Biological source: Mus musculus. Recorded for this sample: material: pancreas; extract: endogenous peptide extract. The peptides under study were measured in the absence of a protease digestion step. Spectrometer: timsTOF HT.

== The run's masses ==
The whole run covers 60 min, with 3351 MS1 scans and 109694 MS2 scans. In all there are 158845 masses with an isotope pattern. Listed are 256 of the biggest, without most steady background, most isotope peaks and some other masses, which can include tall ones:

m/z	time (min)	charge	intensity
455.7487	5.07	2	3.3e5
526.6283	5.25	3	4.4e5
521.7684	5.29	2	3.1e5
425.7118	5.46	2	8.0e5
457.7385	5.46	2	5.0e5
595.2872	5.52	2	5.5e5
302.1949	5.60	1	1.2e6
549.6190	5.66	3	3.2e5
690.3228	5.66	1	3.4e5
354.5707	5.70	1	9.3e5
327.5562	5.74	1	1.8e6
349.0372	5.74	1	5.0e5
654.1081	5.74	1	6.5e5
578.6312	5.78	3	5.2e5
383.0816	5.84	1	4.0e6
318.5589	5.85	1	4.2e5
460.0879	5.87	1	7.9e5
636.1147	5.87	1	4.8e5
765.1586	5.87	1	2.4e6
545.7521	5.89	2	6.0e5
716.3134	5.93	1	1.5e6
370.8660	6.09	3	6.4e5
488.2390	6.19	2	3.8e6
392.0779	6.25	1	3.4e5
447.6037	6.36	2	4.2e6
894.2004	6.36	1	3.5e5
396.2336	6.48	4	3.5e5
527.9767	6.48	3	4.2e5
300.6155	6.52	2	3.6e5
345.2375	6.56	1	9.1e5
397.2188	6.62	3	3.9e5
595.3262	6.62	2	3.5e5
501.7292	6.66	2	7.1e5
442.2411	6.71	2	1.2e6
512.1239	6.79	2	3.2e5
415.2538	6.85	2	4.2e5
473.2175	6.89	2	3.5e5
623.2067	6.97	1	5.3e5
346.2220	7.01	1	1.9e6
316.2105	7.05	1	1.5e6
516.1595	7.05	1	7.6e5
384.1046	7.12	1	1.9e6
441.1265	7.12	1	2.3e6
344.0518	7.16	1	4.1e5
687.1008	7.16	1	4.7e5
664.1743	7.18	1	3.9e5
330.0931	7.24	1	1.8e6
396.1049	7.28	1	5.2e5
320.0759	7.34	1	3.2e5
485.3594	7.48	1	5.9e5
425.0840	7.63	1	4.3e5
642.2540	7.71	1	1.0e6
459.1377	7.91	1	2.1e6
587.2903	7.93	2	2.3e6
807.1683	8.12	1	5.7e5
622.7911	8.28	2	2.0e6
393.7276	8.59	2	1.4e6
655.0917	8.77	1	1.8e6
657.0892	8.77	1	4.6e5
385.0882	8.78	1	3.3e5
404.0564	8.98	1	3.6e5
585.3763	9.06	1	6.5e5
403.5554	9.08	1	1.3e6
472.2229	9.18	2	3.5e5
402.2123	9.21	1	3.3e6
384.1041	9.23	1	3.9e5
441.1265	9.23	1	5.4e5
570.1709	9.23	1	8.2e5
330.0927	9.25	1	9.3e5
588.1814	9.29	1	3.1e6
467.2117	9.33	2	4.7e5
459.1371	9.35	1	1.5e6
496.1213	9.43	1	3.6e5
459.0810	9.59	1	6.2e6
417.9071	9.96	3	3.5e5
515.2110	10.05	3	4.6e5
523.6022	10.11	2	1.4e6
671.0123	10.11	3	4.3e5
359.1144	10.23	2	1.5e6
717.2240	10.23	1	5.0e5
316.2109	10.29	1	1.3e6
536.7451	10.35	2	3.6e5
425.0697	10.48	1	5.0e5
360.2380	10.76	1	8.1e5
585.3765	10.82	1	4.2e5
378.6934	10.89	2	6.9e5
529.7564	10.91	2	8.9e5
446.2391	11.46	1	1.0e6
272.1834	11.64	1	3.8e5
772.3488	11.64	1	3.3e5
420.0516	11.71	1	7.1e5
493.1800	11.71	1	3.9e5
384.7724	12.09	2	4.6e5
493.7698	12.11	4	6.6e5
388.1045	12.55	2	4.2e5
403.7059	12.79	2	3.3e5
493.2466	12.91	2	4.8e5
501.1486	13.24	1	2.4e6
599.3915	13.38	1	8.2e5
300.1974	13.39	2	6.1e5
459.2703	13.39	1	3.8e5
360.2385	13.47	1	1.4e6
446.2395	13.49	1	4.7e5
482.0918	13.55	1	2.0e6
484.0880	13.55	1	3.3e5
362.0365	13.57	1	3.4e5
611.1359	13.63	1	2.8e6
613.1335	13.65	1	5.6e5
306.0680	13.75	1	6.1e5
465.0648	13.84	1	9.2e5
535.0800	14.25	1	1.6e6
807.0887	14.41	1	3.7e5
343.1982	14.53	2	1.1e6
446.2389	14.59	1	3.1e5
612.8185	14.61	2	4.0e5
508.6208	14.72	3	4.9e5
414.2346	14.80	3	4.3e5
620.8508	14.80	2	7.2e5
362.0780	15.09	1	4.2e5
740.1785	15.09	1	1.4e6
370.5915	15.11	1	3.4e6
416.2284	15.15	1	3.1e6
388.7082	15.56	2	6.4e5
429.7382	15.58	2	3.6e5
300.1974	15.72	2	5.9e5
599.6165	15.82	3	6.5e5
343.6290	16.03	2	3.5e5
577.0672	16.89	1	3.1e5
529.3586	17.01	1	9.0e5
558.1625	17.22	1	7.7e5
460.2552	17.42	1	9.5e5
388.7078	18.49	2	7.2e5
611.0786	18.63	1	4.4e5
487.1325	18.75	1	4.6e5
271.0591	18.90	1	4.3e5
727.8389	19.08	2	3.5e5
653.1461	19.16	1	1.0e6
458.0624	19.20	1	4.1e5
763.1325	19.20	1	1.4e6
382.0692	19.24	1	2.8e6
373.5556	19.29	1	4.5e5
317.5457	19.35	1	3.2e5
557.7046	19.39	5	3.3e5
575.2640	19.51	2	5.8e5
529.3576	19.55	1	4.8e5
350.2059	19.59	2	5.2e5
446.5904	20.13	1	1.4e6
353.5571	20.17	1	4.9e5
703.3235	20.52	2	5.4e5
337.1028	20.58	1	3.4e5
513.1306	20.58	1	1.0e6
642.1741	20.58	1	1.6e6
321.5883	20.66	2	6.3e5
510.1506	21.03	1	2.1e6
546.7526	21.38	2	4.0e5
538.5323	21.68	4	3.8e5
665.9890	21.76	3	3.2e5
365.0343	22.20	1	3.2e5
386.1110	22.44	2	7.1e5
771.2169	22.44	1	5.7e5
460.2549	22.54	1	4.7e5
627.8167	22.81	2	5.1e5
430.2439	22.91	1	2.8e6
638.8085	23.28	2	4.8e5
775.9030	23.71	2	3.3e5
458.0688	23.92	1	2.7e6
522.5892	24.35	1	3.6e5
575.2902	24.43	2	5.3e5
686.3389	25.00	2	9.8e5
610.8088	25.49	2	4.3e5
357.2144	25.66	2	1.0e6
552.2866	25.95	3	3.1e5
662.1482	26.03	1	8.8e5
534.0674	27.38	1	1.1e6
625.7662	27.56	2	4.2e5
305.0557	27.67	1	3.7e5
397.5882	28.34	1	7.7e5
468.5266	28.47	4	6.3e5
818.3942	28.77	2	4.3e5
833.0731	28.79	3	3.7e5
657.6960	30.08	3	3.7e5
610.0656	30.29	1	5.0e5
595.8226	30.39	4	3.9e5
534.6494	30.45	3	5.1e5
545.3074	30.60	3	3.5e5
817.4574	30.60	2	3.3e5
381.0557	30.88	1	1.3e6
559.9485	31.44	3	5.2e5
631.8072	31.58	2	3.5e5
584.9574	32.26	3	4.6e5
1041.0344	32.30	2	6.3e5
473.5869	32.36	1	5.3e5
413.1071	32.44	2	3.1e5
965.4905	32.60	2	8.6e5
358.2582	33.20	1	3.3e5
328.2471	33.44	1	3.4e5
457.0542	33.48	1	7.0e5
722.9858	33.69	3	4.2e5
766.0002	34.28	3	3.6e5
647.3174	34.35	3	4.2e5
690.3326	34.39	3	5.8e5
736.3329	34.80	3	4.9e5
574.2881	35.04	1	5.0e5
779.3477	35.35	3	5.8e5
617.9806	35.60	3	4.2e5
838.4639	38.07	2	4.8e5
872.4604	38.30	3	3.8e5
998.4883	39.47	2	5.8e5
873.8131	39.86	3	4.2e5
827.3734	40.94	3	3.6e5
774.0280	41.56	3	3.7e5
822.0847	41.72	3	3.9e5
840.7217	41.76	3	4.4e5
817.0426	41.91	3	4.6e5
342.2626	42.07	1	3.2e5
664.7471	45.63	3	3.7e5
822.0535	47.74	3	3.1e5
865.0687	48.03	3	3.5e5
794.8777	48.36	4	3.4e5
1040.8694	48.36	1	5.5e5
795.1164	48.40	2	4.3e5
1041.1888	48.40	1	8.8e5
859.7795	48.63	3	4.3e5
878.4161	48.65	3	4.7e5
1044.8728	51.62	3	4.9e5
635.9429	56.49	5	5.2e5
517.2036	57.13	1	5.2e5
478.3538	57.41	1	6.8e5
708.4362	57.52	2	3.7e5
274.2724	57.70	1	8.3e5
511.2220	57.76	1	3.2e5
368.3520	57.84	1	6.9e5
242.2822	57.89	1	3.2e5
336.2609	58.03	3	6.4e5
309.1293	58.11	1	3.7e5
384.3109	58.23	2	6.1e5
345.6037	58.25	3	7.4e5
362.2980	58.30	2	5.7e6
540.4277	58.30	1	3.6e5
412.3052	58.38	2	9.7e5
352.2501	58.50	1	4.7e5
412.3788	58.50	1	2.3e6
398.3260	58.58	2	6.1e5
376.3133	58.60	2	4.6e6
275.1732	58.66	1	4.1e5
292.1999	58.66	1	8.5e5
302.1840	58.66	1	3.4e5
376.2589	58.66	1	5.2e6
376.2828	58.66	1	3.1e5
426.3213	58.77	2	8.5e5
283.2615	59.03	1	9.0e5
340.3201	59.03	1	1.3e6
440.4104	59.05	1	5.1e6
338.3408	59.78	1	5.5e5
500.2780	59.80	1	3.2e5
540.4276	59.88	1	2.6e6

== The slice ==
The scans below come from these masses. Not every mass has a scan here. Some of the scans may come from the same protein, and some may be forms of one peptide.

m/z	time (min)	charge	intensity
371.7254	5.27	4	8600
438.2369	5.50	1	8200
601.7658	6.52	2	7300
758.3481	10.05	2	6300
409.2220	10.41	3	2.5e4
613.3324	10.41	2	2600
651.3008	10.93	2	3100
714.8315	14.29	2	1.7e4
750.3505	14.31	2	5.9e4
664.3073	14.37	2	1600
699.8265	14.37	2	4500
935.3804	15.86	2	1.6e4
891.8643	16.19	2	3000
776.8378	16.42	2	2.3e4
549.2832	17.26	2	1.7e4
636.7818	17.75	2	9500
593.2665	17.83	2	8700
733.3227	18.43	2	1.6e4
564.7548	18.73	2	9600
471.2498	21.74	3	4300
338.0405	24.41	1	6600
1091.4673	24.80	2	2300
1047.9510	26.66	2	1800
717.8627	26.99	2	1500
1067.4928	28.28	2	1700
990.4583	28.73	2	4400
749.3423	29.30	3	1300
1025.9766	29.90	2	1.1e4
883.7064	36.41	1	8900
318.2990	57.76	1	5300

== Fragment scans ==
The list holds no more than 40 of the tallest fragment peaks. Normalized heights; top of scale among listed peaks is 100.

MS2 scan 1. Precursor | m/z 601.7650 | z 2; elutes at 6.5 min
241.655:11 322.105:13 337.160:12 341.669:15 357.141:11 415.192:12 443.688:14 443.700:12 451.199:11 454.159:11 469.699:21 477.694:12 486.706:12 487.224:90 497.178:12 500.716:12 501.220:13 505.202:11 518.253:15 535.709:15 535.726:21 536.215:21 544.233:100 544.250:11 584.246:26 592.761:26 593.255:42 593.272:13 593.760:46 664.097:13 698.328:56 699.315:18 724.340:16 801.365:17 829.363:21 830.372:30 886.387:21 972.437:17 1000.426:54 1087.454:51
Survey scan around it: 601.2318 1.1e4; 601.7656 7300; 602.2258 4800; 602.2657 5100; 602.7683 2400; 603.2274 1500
Likeliest peptide: ARSGDPNMGNSP (firm)
Explained peaks:
357.141 → y4-NH3
415.192 → b8(2+)
443.700 → b9(2+)
487.224 → b5
500.716 → b10(2+)
501.220 → b10(2+) 13C
505.202 → y5
535.726 → b11-NH3(2+)
544.233 → b11(2+)
592.761 → precursor-H2O(2+)
593.255 → precursor-NH3(2+)
593.760 → precursor-NH3(2+) 13C
698.328 → b7
801.365 → a8
829.363 → b8
886.387 → b9
972.437 → a10
1000.426 → b10
1087.454 → b11

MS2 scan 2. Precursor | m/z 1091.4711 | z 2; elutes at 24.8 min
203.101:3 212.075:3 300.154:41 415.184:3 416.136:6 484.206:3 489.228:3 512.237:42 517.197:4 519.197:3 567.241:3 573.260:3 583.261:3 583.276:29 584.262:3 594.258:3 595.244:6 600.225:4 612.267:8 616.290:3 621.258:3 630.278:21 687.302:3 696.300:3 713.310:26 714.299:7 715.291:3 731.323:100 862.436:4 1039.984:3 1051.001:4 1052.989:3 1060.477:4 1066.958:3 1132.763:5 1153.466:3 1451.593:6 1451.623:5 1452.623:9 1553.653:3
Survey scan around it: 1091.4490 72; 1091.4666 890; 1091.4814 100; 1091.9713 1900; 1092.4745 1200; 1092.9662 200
Likeliest peptide: GDQDTLTPPEDDSEVAPDPPS (good)
Explained peaks:
203.101 → y2
300.154 → y3
415.184 → y4
416.136 → b4
512.237 → y5
517.197 → b5
583.276 → y6
612.267 → b6-H2O
630.278 → b6
713.310 → b7-H2O
714.299 → b7-NH3
731.323 → b7
1451.623 → y14
1452.623 → y14 13C

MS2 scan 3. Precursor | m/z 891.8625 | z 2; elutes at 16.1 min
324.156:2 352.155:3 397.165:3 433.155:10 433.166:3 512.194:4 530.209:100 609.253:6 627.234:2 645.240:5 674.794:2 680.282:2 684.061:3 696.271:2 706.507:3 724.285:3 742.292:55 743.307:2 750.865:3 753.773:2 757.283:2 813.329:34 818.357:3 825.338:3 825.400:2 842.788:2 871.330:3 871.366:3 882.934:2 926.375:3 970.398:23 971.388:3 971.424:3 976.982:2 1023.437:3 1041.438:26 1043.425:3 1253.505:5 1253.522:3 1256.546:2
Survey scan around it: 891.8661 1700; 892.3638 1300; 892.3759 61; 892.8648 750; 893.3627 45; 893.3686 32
Likeliest peptide: TPPEDDSEVAPDPPSDD (good)
Explained peaks:
324.156 → internal PPE
433.155 → y4
512.194 → y5-H2O
530.209 → y5
609.253 → internal PDPPSD
627.234 → y6-H2O
645.240 → y6
724.285 → b7-H2O
742.292 → b7
813.329 → y8
871.330 → b8
970.398 → b9
1023.437 → b10-H2O
1041.438 → b10
1253.522 → b12

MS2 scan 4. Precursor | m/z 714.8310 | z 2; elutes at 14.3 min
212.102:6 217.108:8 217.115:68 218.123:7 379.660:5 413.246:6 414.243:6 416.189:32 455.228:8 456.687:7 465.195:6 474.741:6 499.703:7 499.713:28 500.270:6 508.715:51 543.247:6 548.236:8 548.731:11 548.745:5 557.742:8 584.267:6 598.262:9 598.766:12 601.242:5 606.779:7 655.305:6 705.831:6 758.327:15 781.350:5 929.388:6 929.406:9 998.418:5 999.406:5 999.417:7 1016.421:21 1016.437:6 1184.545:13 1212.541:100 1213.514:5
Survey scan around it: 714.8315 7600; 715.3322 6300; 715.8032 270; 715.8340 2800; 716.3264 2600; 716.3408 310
Likeliest peptide: RSGDPNMGNSPVPT (good)
Explained peaks:
212.102 → internal PN
217.115 → y2
379.660 → b7(2+)
413.246 → y4
416.189 → b4
456.687 → b9-NH3(2+)
465.195 → b9(2+)
499.713 → b10-H2O(2+)
500.270 → y5
508.715 → b10(2+)
548.236 → b11-H2O(2+)
548.731 → b11-NH3(2+)
598.262 → b12-NH3(2+)
598.766 → b12-NH3(2+) 13C
601.242 → internal PNMGNS
606.779 → b12(2+)
655.305 → b13(2+)
705.831 → precursor-H2O(2+)
758.327 → b7
929.388 → b9
998.418 → b10-H2O
999.406 → b10-NH3
999.417 → b10-H2O 13C
1016.421 → b10
1184.545 → a12
1212.541 → b12

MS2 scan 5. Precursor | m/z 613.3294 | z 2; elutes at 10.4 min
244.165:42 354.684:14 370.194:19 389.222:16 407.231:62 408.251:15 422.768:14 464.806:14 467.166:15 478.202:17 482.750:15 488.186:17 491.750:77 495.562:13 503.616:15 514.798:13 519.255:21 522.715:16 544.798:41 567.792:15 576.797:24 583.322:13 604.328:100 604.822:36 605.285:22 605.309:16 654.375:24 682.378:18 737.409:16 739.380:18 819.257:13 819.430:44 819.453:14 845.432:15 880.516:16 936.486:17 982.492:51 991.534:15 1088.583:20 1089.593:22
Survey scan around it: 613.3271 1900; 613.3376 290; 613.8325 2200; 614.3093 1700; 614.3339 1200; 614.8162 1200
Likeliest peptide: HPSRMPIYPK (good)
Explained peaks:
244.165 → y2
407.231 → y3
491.750 → b8(2+)
544.798 → y9(2+)
604.328 → precursor-H2O(2+)
604.822 → precursor-NH3(2+)
819.430 → b7
982.492 → b8
991.534 → y8
1088.583 → y9
1089.593 → y9 13C

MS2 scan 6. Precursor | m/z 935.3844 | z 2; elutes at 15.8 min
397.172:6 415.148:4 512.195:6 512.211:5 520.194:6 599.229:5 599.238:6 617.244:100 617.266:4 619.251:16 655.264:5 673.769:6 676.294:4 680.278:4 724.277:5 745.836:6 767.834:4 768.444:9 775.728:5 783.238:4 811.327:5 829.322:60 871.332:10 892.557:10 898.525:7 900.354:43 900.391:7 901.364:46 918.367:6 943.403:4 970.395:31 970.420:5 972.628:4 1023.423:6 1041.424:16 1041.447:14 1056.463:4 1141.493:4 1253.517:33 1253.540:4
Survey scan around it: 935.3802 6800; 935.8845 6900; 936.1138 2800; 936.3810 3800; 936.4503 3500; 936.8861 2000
Against scan 3, this peptide measures about 87.04 Da heavier. The peaks in common include that scan's b8, b9, b10 and b12. Moved by the same mass: that scan's y4 to 520.194 (y5 here), y5 to 617.244 (y6 here), y8 to 900.354 (y9 here).
Likeliest peptide: TPPEDDSEVAPDPPSDDS (good)
Explained peaks:
397.172 → internal DPPS
415.148 → internal PSDD
520.194 → y5
599.229 → y6-H2O
617.244 → y6
655.264 → b6
724.277 → b7-H2O
829.322 → y8
871.332 → b8
900.354 → y9
901.364 → y9 13C
970.395 → b9
1023.423 → b10-H2O
1041.447 → b10
1253.517 → b12

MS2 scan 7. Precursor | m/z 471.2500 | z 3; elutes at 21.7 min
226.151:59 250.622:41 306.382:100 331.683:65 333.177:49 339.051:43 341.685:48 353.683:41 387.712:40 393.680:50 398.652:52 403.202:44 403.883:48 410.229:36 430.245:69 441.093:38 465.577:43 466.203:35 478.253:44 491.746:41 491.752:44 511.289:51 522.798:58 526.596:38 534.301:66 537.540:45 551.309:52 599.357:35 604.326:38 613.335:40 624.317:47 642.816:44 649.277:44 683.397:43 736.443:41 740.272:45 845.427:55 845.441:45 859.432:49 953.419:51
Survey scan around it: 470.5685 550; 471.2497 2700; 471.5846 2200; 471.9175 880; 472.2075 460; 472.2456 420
Likeliest peptide: HPSRMPIYPKW (good)
Explained peaks:
353.683 → b6(2+)
430.245 → y3
465.577 → precursor-NH3(3+)
478.253 → b4
491.752 → b8(2+)
604.326 → b10(2+)

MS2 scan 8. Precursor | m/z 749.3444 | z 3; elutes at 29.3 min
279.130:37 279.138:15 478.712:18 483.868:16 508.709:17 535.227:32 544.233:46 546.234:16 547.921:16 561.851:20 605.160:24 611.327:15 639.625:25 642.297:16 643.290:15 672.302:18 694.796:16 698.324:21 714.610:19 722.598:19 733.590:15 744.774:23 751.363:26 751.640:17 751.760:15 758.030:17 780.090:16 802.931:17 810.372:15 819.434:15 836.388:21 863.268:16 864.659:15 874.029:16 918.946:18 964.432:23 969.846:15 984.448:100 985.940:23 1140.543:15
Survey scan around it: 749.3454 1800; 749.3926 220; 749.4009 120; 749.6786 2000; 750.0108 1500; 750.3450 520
Likeliest peptide: ARSGDPNMGNSPVPTHWYPY (tentative)
Explained peaks:
535.227 → b11-H2O(2+)
544.233 → b11(2+)
642.297 → b13(2+)
698.324 → b7
984.448 → b18(2+)

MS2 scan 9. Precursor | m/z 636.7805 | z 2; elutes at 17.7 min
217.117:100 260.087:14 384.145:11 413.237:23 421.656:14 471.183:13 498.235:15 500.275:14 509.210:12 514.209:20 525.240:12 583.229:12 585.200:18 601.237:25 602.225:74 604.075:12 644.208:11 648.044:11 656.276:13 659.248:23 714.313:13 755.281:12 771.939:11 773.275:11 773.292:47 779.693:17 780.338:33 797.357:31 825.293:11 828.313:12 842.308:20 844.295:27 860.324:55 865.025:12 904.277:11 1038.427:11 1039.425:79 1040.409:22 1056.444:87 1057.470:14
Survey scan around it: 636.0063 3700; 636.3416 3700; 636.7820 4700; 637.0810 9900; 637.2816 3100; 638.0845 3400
Against scan 4, the neutral mass is about 156.10 Da lighter. The peaks in common include scan 4's y2, y4 and y5. Shifted by that mass: scan 4's b4 to 260.087 (b3 here), b7 to 602.225 (b6 here), b9 to 773.292 (b8 here), b10 to 860.324 (b9 here), b12 to 1056.444 (b11 here).
Likeliest peptide: SGDPNMGNSPVPT (firm)
Explained peaks:
217.117 → y2
260.087 → b3
413.237 → y4
471.183 → b5
500.275 → y5
514.209 → internal PNMGN
585.200 → b6-NH3
601.237 → internal PNMGNS
602.225 → b6
659.248 → b7
755.281 → b8-H2O
773.292 → b8
842.308 → b9-H2O
860.324 → b9
1038.427 → b11-H2O
1039.425 → b11-NH3
1056.444 → b11

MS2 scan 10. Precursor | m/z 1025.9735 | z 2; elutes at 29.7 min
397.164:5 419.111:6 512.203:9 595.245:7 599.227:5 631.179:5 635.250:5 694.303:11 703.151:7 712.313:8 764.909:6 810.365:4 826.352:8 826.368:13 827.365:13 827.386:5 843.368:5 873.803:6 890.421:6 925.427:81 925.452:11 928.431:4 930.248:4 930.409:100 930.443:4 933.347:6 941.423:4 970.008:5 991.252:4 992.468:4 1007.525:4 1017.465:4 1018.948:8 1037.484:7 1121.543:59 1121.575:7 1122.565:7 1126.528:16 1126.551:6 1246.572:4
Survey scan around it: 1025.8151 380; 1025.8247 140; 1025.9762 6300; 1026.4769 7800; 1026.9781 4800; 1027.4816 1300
Likeliest peptide: PPSDDSQVVPVPPTDDSVEA (good)
Explained peaks:
397.164 → b4
512.203 → b5
599.227 → b6
635.250 → y6
826.352 → b8
925.427 → b9
930.409 → y9
1017.465 → precursor-NH3(2+)
1121.543 → b11
1126.528 → y11

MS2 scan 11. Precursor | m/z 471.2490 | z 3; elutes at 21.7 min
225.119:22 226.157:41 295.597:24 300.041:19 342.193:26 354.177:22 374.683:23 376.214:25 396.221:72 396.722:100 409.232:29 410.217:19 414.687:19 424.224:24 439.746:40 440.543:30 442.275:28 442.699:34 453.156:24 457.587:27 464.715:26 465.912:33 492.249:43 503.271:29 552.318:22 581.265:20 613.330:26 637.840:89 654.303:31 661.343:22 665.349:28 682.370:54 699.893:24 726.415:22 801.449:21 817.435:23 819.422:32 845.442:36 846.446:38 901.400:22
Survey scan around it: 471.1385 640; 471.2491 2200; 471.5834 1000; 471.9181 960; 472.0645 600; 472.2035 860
Likeliest peptide: HPSRMPIYPKW (tentative)
Explained peaks:
410.217 → b7(2+)
637.840 → y10(2+)
819.422 → b7

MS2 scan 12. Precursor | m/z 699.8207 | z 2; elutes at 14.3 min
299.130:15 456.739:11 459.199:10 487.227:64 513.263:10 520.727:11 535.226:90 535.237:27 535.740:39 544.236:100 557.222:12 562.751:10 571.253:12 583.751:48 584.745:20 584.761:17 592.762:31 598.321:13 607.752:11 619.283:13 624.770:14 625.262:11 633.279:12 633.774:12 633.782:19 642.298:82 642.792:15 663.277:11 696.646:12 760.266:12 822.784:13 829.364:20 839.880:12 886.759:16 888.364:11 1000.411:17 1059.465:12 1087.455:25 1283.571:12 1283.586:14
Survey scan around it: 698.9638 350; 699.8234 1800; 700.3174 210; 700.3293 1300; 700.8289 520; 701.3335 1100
Against scan 1, this peptide measures about 196.11 Da heavier. Recurring here: that scan's b5, b8, b10, b11 and b11(2+).
Likeliest peptide: ARSGDPNMGNSPVP (good)
Explained peaks:
487.227 → b5
513.263 → y5
535.226 → b11-H2O(2+)
544.236 → b11(2+)
583.751 → b12-H2O(2+)
592.762 → b12(2+)
633.279 → b13-H2O(2+)
633.774 → b13-H2O(2+) 13C
633.782 → b13-NH3(2+)
642.298 → b13(2+)
829.364 → b8
1000.411 → b10
1059.465 → a11
1087.455 → b11
1283.586 → b13

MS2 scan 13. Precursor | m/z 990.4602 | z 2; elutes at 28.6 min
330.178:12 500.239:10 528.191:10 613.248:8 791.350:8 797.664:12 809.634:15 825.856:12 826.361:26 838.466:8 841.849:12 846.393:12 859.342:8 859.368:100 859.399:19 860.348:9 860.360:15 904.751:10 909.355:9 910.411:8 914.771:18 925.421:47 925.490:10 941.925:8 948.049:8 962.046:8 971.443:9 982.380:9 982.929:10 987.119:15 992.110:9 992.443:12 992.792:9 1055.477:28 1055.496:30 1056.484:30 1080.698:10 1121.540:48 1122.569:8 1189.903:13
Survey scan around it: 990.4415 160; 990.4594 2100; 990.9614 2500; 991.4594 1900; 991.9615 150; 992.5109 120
Against scan 10, this peptide measures about 71.03 Da lighter. Shared peaks include that scan's b8, b9 and b11. Shifted by that mass: that scan's y9 to 859.368 (y8 here), y11 to 1055.496 (y10 here).
Likeliest peptide: PPSDDSQVVPVPPTDDSVE (tentative)
Explained peaks:
613.248 → internal PPTDDS
826.361 → b8
859.368 → y8
925.421 → b9
1055.496 → y10
1121.540 → b11

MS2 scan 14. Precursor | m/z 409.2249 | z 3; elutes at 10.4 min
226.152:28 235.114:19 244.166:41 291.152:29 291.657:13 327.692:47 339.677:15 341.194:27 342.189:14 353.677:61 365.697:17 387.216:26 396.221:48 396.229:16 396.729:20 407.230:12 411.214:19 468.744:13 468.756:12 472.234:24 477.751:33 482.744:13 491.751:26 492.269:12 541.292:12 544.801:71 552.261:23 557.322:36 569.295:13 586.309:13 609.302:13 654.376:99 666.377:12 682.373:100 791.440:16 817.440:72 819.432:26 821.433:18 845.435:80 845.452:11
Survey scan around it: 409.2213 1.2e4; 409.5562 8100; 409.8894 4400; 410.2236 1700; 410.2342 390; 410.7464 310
Same neutral mass as scan 5, in a different charge state and at about the same time. Shared peaks include that scan's b7, b8(2+), y2, y3 and y9(2+).
Likeliest peptide: HPSRMPIYPK (firm)
Explained peaks:
244.166 → y2
341.194 → internal PSR
353.677 → b6(2+)
407.230 → y3
472.234 → internal PSRM
482.744 → b8-H2O(2+)
491.751 → b8(2+)
544.801 → y9(2+)
682.373 → internal PSRMPI
791.440 → a7
819.432 → b7

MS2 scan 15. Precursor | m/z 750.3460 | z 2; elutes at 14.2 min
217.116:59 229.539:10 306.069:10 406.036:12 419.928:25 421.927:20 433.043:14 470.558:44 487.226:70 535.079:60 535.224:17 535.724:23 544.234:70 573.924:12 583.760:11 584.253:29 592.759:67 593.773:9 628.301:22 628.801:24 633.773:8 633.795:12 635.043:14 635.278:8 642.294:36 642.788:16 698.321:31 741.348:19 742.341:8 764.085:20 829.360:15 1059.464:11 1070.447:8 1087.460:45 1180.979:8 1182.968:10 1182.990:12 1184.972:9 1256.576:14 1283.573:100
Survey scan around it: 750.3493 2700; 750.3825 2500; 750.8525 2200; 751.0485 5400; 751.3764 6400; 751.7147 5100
Against scan 4, the neutral mass is about 71.03 Da heavier. Shared peaks include scan 4's y2. Shifted by that mass, divided by the ion's charge: scan 4's b4 to 487.226 (b5 here), b7 to 829.360 (b8 here), b10 to 1087.460 (b11 here), b10(2+) to 544.234 (b11(2+) here), b12 to 1283.573 (b13 here).
Likeliest peptide: ARSGDPNMGNSPVPT (good)
Explained peaks:
217.116 → y2
487.226 → b5
535.224 → b11-H2O(2+)
535.724 → b11-NH3(2+)
544.234 → b11(2+)
583.760 → b12-H2O(2+)
584.253 → b12-NH3(2+)
592.759 → b12(2+)
633.773 → b13-NH3(2+)
642.294 → b13(2+)
698.321 → b7
741.348 → precursor-H2O(2+)
829.360 → b8
1059.464 → a11
1087.460 → b11
1283.573 → b13

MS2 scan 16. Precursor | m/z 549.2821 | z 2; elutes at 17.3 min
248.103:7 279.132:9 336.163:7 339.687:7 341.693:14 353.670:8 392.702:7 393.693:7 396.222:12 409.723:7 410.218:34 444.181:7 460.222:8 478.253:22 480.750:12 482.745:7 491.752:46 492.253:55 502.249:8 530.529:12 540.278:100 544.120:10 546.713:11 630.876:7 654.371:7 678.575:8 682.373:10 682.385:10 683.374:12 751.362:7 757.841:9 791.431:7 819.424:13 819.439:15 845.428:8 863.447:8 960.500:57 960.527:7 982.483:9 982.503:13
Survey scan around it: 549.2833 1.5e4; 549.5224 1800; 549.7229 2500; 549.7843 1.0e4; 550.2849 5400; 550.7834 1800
Compared with scan 5, this peptide measures about 128.09 Da lighter. The peaks in common include that scan's b7, b8 and b8(2+). Shifted by that mass, divided by the ion's charge: that scan's y3 to 279.132 (y2 here), y8 to 863.447 (y7 here), y9 to 960.500 (y8 here), y9(2+) to 480.750 (y8(2+) here).
Likeliest peptide: HPSRMPIYP (firm)
Explained peaks:
279.132 → y2
353.670 → b6(2+)
410.218 → b7(2+)
478.253 → b4
480.750 → y8(2+)
482.745 → b8-H2O(2+)
491.752 → b8(2+)
492.253 → b8(2+) 13C
540.278 → precursor-H2O(2+)
682.373 → internal PSRMPI
791.431 → a7
819.424 → b7
845.428 → y7-H2O
863.447 → y7
960.500 → y8
982.483 → b8

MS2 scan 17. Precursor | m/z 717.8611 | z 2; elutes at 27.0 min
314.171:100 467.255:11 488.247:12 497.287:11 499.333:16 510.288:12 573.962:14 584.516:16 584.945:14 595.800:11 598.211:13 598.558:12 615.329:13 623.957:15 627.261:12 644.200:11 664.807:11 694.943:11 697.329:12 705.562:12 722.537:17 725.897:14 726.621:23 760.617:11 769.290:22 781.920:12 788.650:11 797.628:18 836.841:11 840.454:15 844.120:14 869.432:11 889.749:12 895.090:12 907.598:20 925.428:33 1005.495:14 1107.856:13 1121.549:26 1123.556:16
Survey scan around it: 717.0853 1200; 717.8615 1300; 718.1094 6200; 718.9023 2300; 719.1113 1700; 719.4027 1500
Likeliest peptide: PPSDDSQVVPVPPT (tentative)
Explained peaks:
314.171 → y3
510.288 → y5
925.428 → b9
1121.549 → b11

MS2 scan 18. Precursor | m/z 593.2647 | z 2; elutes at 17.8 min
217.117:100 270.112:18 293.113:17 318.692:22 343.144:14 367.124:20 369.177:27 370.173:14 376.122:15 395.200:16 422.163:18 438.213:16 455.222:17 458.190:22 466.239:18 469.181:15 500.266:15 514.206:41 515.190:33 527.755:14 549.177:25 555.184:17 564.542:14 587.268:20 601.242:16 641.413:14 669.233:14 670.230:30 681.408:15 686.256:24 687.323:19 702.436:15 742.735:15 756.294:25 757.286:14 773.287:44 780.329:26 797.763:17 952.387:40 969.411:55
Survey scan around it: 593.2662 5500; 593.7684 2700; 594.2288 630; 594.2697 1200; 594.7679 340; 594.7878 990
Compared with scan 9, the neutral mass is about 87.03 Da lighter. Shared peaks include that scan's y2 and y5. Moved by the same mass: scan 9's b6 to 515.190 (b5 here), b8 to 686.256 (b7 here), b9 to 773.287 (b8 here), b11 to 969.411 (b10 here).
Likeliest peptide: GDPNMGNSPVPT (good)
Explained peaks:
217.117 → y2
270.112 → b3
343.144 → internal PNM
367.124 → b4-NH3
500.266 → y5
514.206 → internal PNMGN
515.190 → b5
555.184 → b6-NH3
601.242 → internal PNMGNS
669.233 → b7-NH3
686.256 → b7
773.287 → b8
952.387 → b10-NH3
969.411 → b10

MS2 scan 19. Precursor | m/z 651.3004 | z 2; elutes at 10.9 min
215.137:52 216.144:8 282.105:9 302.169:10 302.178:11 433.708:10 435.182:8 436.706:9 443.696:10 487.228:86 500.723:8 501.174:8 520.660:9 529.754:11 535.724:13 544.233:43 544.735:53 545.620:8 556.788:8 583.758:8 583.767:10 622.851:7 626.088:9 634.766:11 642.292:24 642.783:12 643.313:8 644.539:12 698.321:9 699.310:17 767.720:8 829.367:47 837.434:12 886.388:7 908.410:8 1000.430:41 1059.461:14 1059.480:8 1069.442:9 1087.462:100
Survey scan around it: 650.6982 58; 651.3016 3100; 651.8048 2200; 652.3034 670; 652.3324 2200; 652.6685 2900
Compared with scan 12, this peptide measures about 97.04 Da lighter. The peaks in common include scan 12's b5, b8, b10, b11 and b11(2+).
Likeliest peptide: ARSGDPNMGNSPV (firm)
Explained peaks:
215.137 → y2
302.169 → y3
435.182 → b9-NH3(2+)
443.696 → b9(2+)
487.228 → b5
500.723 → b10(2+)
535.724 → b11-NH3(2+)
544.233 → b11(2+)
544.735 → b11(2+) 13C
583.758 → b12-H2O(2+)
642.292 → precursor-H2O(2+)
642.783 → precursor-NH3(2+)
698.321 → b7
829.367 → b8
886.388 → b9
1000.430 → b10
1059.461 → a11
1069.442 → b11-H2O
1087.462 → b11

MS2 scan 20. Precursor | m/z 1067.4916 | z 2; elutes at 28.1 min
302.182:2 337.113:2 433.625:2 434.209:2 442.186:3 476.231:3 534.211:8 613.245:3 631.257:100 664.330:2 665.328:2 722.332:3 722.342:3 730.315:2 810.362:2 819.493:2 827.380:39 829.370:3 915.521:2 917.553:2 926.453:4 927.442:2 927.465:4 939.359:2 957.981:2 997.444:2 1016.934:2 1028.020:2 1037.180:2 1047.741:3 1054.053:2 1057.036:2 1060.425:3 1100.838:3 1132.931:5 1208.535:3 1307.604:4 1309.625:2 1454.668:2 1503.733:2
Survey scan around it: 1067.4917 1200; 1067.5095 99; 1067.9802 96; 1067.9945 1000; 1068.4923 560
Likeliest peptide: VAPDPPSDDSQVVPVPPTDDS (good)
Explained peaks:
534.211 → y5
613.245 → y6-H2O
631.257 → y6
664.330 → b7
730.315 → y7
827.380 → y8
926.453 → y9
1208.535 → b12
1307.604 → b13
1503.733 → b15

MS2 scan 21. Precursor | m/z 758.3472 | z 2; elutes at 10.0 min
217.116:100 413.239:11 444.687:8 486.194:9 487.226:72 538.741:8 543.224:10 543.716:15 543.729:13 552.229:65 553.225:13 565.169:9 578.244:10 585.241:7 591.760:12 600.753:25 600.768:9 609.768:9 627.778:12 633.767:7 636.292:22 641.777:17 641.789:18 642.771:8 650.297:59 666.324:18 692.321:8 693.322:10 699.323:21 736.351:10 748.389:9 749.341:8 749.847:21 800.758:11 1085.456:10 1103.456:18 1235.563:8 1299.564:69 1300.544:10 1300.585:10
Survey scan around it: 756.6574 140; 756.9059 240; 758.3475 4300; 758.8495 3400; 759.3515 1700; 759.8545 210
Against scan 15, this peptide measures about 16.00 Da heavier. The peaks in common include scan 15's b5 and y2. Shifted by that mass, divided by the ion's charge: scan 15's b11 to 1103.456, b11(2+) to 552.229, b12(2+) to 600.753, b13 to 1299.564, b13(2+) to 650.297.
Likeliest peptide: ARSGDPNM[Oxidation]GNSPVPT (good)
Explained peaks:
217.116 → y2
413.239 → y4
487.226 → b5
543.224 → b11-H2O(2+)
543.716 → b11-NH3(2+)
552.229 → b11(2+)
591.760 → b12-H2O(2+)
600.753 → b12(2+)
641.777 → b13-NH3(2+)
650.297 → b13(2+)
749.341 → precursor-H2O(2+)
749.847 → precursor-NH3(2+)
1085.456 → b11-H2O
1103.456 → b11
1299.564 → b13

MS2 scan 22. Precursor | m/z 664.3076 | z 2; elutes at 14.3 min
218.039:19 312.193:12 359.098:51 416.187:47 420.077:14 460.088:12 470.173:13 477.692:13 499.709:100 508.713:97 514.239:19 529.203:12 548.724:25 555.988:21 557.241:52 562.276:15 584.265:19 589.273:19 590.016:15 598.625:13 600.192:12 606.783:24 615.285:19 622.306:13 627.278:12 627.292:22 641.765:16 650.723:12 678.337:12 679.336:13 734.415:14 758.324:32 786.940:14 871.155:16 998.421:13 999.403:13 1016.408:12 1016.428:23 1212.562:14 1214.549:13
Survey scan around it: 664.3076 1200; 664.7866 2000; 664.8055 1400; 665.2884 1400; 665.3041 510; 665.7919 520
Compared with scan 12, this peptide measures about 71.03 Da lighter. Moved by the same mass, divided by the ion's charge: scan 12's b8 to 758.324 (b7 here), b11 to 1016.428 (b10 here), b11(2+) to 508.713 (b10(2+) here), b12(2+) to 557.241 (b11(2+) here), b13 to 1212.562 (b12 here).
Likeliest peptide: RSGDPNMGNSPVP (firm)
Explained peaks:
312.193 → y3
416.187 → b4
499.709 → b10-H2O(2+)
508.713 → b10(2+)
548.724 → b11-NH3(2+)
557.241 → b11(2+)
606.783 → b12(2+)
627.278 → b6
758.324 → b7
998.421 → b10-H2O
999.403 → b10-NH3
1016.428 → b10
1212.562 → b12

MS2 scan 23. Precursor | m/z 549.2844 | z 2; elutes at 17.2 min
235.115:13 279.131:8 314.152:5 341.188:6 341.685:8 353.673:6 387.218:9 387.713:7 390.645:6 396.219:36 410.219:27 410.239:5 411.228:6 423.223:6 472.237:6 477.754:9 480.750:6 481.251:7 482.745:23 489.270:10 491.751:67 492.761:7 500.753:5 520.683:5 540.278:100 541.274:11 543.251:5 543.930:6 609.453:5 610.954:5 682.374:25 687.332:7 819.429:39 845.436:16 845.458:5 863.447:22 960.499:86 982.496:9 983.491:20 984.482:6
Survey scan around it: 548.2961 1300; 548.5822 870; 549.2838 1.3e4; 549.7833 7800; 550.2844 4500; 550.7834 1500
The same precursor as scan 16 and at about the same time. Recurring here: scan 16's b7, b7(2+), b8, b8(2+), y2, y7, y8 and y8(2+).
Likeliest peptide: HPSRMPIYP (firm)
Explained peaks:
235.115 → b2
279.131 → y2
353.673 → b6(2+)
410.219 → b7(2+)
423.223 → y7-H2O(2+)
472.237 → y8-NH3(2+)
480.750 → y8(2+)
481.251 → y8(2+) 13C
482.745 → b8-H2O(2+)
489.270 → y4
491.751 → b8(2+)
540.278 → precursor-H2O(2+)
682.374 → internal PSRMPI
819.429 → b7
845.436 → y7-H2O
863.447 → y7
960.499 → y8
982.496 → b8

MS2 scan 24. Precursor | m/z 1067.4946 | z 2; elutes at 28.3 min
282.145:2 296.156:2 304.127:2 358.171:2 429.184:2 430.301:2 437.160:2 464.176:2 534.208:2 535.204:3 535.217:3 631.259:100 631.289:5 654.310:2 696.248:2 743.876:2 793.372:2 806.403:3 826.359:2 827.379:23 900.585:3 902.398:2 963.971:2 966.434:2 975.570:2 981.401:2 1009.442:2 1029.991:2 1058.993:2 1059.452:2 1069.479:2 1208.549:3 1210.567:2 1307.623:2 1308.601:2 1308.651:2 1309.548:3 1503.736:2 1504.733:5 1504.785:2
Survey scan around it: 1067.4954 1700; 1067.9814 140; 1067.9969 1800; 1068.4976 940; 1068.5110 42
The same precursor as scan 20 and at about the same time. Shared peaks include scan 20's b12, b13, b15, y5, y6 and y8.
Likeliest peptide: VAPDPPSDDSQVVPVPPTDDS (good)
Explained peaks:
282.145 → internal PPS
437.160 → y4
534.208 → y5
631.259 → y6
827.379 → y8
1058.993 → precursor-NH3(2+)
1208.549 → b12
1307.623 → b13
1503.736 → b15

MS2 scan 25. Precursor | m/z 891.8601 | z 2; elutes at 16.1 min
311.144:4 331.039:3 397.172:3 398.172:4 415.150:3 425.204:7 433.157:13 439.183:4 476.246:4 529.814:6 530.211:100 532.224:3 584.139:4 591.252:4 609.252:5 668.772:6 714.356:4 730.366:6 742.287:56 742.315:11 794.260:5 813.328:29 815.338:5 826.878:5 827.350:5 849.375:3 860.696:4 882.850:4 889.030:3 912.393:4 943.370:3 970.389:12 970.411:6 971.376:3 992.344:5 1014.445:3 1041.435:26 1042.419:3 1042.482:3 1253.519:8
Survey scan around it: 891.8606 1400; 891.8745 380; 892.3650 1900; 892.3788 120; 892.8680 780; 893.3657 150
Same precursor as scan 3 and at about the same time. Shared peaks include that scan's b7, b9, b10, b12, y4, y5 and y8.
Likeliest peptide: TPPEDDSEVAPDPPSDD (good)
Explained peaks:
397.172 → internal DPPS
415.150 → y4-H2O
425.204 → b4
433.157 → y4
439.183 → internal PPED
530.211 → y5
609.252 → internal PDPPSD
742.287 → b7
813.328 → y8
912.393 → y9
970.411 → b9
1041.435 → b10
1253.519 → b12

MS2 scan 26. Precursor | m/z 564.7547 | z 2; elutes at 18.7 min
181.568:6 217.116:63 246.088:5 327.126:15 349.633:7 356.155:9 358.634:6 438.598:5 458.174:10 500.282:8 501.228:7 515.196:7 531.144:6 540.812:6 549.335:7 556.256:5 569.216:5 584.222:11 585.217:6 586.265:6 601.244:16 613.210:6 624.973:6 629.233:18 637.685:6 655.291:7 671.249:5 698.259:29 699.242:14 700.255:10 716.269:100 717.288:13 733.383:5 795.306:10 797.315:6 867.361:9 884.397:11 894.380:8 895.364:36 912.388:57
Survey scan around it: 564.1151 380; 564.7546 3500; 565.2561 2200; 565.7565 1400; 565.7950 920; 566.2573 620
Against scan 18, the neutral mass is about 57.02 Da lighter. Recurring here: that scan's y2. Shifted by that mass: scan 18's b5 to 458.174 (b4 here), b7 to 629.233 (b6 here), b8 to 716.269 (b7 here), b10 to 912.388 (b9 here).
Likeliest peptide: DPNMGNSPVPT (firm)
Explained peaks:
217.116 → y2
327.126 → b3
356.155 → internal GNSP
458.174 → b4
515.196 → b5
601.244 → a6
629.233 → b6
698.259 → b7-H2O
699.242 → b7-NH3
716.269 → b7
795.306 → b8-H2O
884.397 → a9
894.380 → b9-H2O
895.364 → b9-NH3
912.388 → b9

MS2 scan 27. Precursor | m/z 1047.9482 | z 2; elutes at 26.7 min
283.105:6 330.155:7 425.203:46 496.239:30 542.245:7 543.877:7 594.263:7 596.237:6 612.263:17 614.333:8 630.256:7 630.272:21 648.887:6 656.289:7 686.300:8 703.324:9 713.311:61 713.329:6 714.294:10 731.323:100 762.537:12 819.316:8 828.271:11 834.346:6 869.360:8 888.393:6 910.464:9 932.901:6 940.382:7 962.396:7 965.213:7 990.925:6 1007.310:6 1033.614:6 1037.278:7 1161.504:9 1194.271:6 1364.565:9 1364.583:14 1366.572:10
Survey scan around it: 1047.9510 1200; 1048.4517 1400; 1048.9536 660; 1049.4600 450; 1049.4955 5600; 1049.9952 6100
Compared with scan 2, this peptide measures about 87.05 Da lighter. The peaks in common include scan 2's b6 and b7. Shifted by that mass: that scan's y6 to 496.239 (y5 here), y14 to 1364.583 (y13 here).
Likeliest peptide: GDQDTLTPPEDDSEVAPDPP (tentative)
Explained peaks:
283.105 → b3-H2O
425.203 → y4
496.239 → y5
612.263 → b6-H2O
630.272 → b6
703.324 → a7
713.311 → b7-H2O
714.294 → b7-NH3
731.323 → b7
1364.583 → y13

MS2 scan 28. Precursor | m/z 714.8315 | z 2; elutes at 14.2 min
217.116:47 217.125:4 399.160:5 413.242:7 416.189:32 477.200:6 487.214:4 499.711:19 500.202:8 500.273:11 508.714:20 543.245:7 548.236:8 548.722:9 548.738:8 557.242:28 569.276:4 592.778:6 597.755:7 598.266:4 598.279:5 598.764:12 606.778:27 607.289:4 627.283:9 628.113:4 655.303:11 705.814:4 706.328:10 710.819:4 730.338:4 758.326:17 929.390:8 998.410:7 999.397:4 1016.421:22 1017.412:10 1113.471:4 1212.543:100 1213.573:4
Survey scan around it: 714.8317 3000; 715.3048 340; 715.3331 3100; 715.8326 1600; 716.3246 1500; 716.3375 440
Same precursor as scan 4 and at about the same time. Shared peaks include that scan's b10, b10(2+), b12, b12(2+), b13(2+), y2, y4 and y5.
Likeliest peptide: RSGDPNMGNSPVPT (firm)
Explained peaks:
217.116 → y2
399.160 → b4-NH3
413.242 → y4
416.189 → b4
499.711 → b10-H2O(2+)
500.202 → b10-NH3(2+)
500.273 → y5
508.714 → b10(2+)
548.236 → b11-H2O(2+)
548.722 → b11-NH3(2+)
548.738 → b11-H2O(2+) 13C
557.242 → b11(2+)
598.266 → b12-NH3(2+)
606.778 → b12(2+)
627.283 → b6
655.303 → b13(2+)
758.326 → b7
929.390 → b9
998.410 → b10-H2O
999.397 → b10-NH3
1016.421 → b10
1113.471 → b11
1212.543 → b12

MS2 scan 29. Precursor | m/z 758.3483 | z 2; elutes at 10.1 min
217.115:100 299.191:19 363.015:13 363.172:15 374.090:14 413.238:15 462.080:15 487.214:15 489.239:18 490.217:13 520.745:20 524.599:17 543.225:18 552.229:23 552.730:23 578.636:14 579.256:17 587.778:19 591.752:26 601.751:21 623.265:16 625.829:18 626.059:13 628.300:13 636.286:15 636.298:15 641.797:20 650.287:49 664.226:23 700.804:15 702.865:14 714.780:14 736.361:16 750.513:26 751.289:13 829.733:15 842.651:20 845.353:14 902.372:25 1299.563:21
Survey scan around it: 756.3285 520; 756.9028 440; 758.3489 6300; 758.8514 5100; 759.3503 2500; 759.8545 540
The same precursor as scan 21 and at about the same time. Shared peaks include that scan's b11(2+), b13, b13(2+), y2 and y4.
Likeliest peptide: ARSGDPNM[Oxidation]GNSPVPT (good)
Explained peaks:
217.115 → y2
413.238 → y4
543.225 → b11-H2O(2+)
552.229 → b11(2+)
552.730 → b11(2+) 13C
591.752 → b12-H2O(2+)
650.287 → b13(2+)
845.353 → b8
902.372 → b9
1299.563 → b13

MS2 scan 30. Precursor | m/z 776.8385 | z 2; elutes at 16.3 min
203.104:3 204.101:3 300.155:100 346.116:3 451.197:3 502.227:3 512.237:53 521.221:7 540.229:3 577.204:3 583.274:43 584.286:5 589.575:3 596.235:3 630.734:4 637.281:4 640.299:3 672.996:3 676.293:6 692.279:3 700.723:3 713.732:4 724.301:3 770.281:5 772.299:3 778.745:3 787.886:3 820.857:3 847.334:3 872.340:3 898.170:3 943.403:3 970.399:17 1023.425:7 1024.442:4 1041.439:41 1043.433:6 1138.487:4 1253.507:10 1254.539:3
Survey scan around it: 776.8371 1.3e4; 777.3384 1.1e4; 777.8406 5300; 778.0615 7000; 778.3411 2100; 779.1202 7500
Relative to scan 25, the neutral mass is about 230.04 Da lighter. Recurring here: scan 25's b9, b10 and b12. Moved by the same mass: scan 25's y8 to 583.274 (y6 here).
Likeliest peptide: TPPEDDSEVAPDPPS (good)
Explained peaks:
203.104 → y2
300.155 → y3
512.237 → y5
540.229 → b5
583.274 → y6
970.399 → b9
1023.425 → b10-H2O
1041.439 → b10
1138.487 → b11
1253.507 → b12

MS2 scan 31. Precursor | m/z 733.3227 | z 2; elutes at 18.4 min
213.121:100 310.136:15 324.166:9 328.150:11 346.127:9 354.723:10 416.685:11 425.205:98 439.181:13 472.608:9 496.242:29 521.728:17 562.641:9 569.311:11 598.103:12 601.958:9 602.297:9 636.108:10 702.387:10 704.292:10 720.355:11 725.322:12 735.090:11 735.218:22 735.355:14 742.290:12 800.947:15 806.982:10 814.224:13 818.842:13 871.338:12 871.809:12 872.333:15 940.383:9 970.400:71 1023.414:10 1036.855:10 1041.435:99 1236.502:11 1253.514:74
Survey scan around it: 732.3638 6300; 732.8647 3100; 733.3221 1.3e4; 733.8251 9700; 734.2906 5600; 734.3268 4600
Compared with scan 30, this peptide measures about 87.03 Da lighter. Recurring here: scan 30's b9, b10 and b12. Moved by the same mass: scan 30's y3 to 213.121 (y2 here), y6 to 496.242 (y5 here).
Likeliest peptide: TPPEDDSEVAPDPP (firm)
Explained peaks:
213.121 → y2
310.136 → y3-H2O
328.150 → y3
425.205 → b4
439.181 → internal PPED
496.242 → y5
742.290 → b7
871.338 → b8
970.400 → b9
1023.414 → b10-H2O
1041.435 → b10
1253.514 → b12

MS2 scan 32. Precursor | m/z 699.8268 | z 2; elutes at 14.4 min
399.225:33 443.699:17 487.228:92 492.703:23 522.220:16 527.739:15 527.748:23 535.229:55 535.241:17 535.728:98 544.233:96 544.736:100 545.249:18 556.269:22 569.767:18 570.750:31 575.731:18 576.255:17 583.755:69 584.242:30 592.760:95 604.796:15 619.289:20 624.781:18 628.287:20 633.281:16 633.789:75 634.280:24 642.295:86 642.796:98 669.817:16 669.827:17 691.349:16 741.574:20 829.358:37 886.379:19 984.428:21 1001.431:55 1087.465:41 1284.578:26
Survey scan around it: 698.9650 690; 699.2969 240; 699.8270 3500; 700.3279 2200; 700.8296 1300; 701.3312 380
The same precursor as scan 12 and at about the same time. The peaks in common include scan 12's b5, b8, b11, b11(2+), b12(2+) and b13(2+).
Likeliest peptide: ARSGDPNMGNSPVP (firm)
Explained peaks:
399.225 → y4
443.699 → b9(2+)
487.228 → b5
535.229 → b11-H2O(2+)
535.728 → b11-NH3(2+)
544.233 → b11(2+)
544.736 → b11(2+) 13C
583.755 → b12-H2O(2+)
584.242 → b12-NH3(2+)
592.760 → b12(2+)
633.281 → b13-H2O(2+)
633.789 → b13-NH3(2+)
642.295 → b13(2+)
642.796 → b13(2+) 13C
829.358 → b8
886.379 → b9
1087.465 → b11

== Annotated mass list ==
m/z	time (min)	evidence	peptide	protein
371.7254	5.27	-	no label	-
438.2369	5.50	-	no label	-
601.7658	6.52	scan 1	ARSGDPNMGNSP	Cel
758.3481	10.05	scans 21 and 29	ARSGDPNM[Oxidation]GNSPVPT	Cel
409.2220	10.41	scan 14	HPSRMPIYPK	Cel
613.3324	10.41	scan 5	HPSRMPIYPK	Cel
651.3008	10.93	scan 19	ARSGDPNMGNSPV	Cel
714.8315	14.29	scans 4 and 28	RSGDPNMGNSPVPT	Cel
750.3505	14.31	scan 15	ARSGDPNMGNSPVPT	Cel
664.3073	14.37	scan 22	RSGDPNMGNSPVP	Cel
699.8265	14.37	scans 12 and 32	ARSGDPNMGNSPVP	Cel
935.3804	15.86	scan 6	TPPEDDSEVAPDPPSDDS	Cel
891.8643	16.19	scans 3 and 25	TPPEDDSEVAPDPPSDD	Cel
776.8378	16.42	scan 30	TPPEDDSEVAPDPPS	Cel
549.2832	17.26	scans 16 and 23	HPSRMPIYP	Cel
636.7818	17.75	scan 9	SGDPNMGNSPVPT	Cel
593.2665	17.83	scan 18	GDPNMGNSPVPT	Cel
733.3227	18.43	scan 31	TPPEDDSEVAPDPP	Cel
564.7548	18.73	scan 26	DPNMGNSPVPT	Cel
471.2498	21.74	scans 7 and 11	HPSRMPIYPKW	Cel
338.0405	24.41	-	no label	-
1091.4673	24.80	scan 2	GDQDTLTPPEDDSEVAPDPPS	Cel
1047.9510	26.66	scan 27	GDQDTLTPPEDDSEVAPDPP (uncertain)	Cel, if the peptide is right
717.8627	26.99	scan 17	PPSDDSQVVPVPPT (uncertain)	Cel, if the peptide is right
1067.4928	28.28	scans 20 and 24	VAPDPPSDDSQVVPVPPTDDS	Cel
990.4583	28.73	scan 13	PPSDDSQVVPVPPTDDSVE (uncertain)	Cel, if the peptide is right
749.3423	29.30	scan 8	ARSGDPNMGNSPVPTHWYPY (uncertain)	Cel, if the peptide is right
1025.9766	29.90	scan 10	PPSDDSQVVPVPPTDDSVEA	Cel
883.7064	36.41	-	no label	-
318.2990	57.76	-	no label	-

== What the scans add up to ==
- Scans 1, 2, 3, 4, 5, 6, 7, 9, 10, 12, 14, 15, 16, 18, 19, 20, 21, 22, 23, 24, 25, 26, 28, 29, 30, 31 and 32: 19 peptides of Bile salt-activated lipase (Cel, Q64285). These scans cover residues 440-450, 492-506 and 554-591 of its 599 residues. Scans 8, 11, 13, 17 and 27 may belong here too.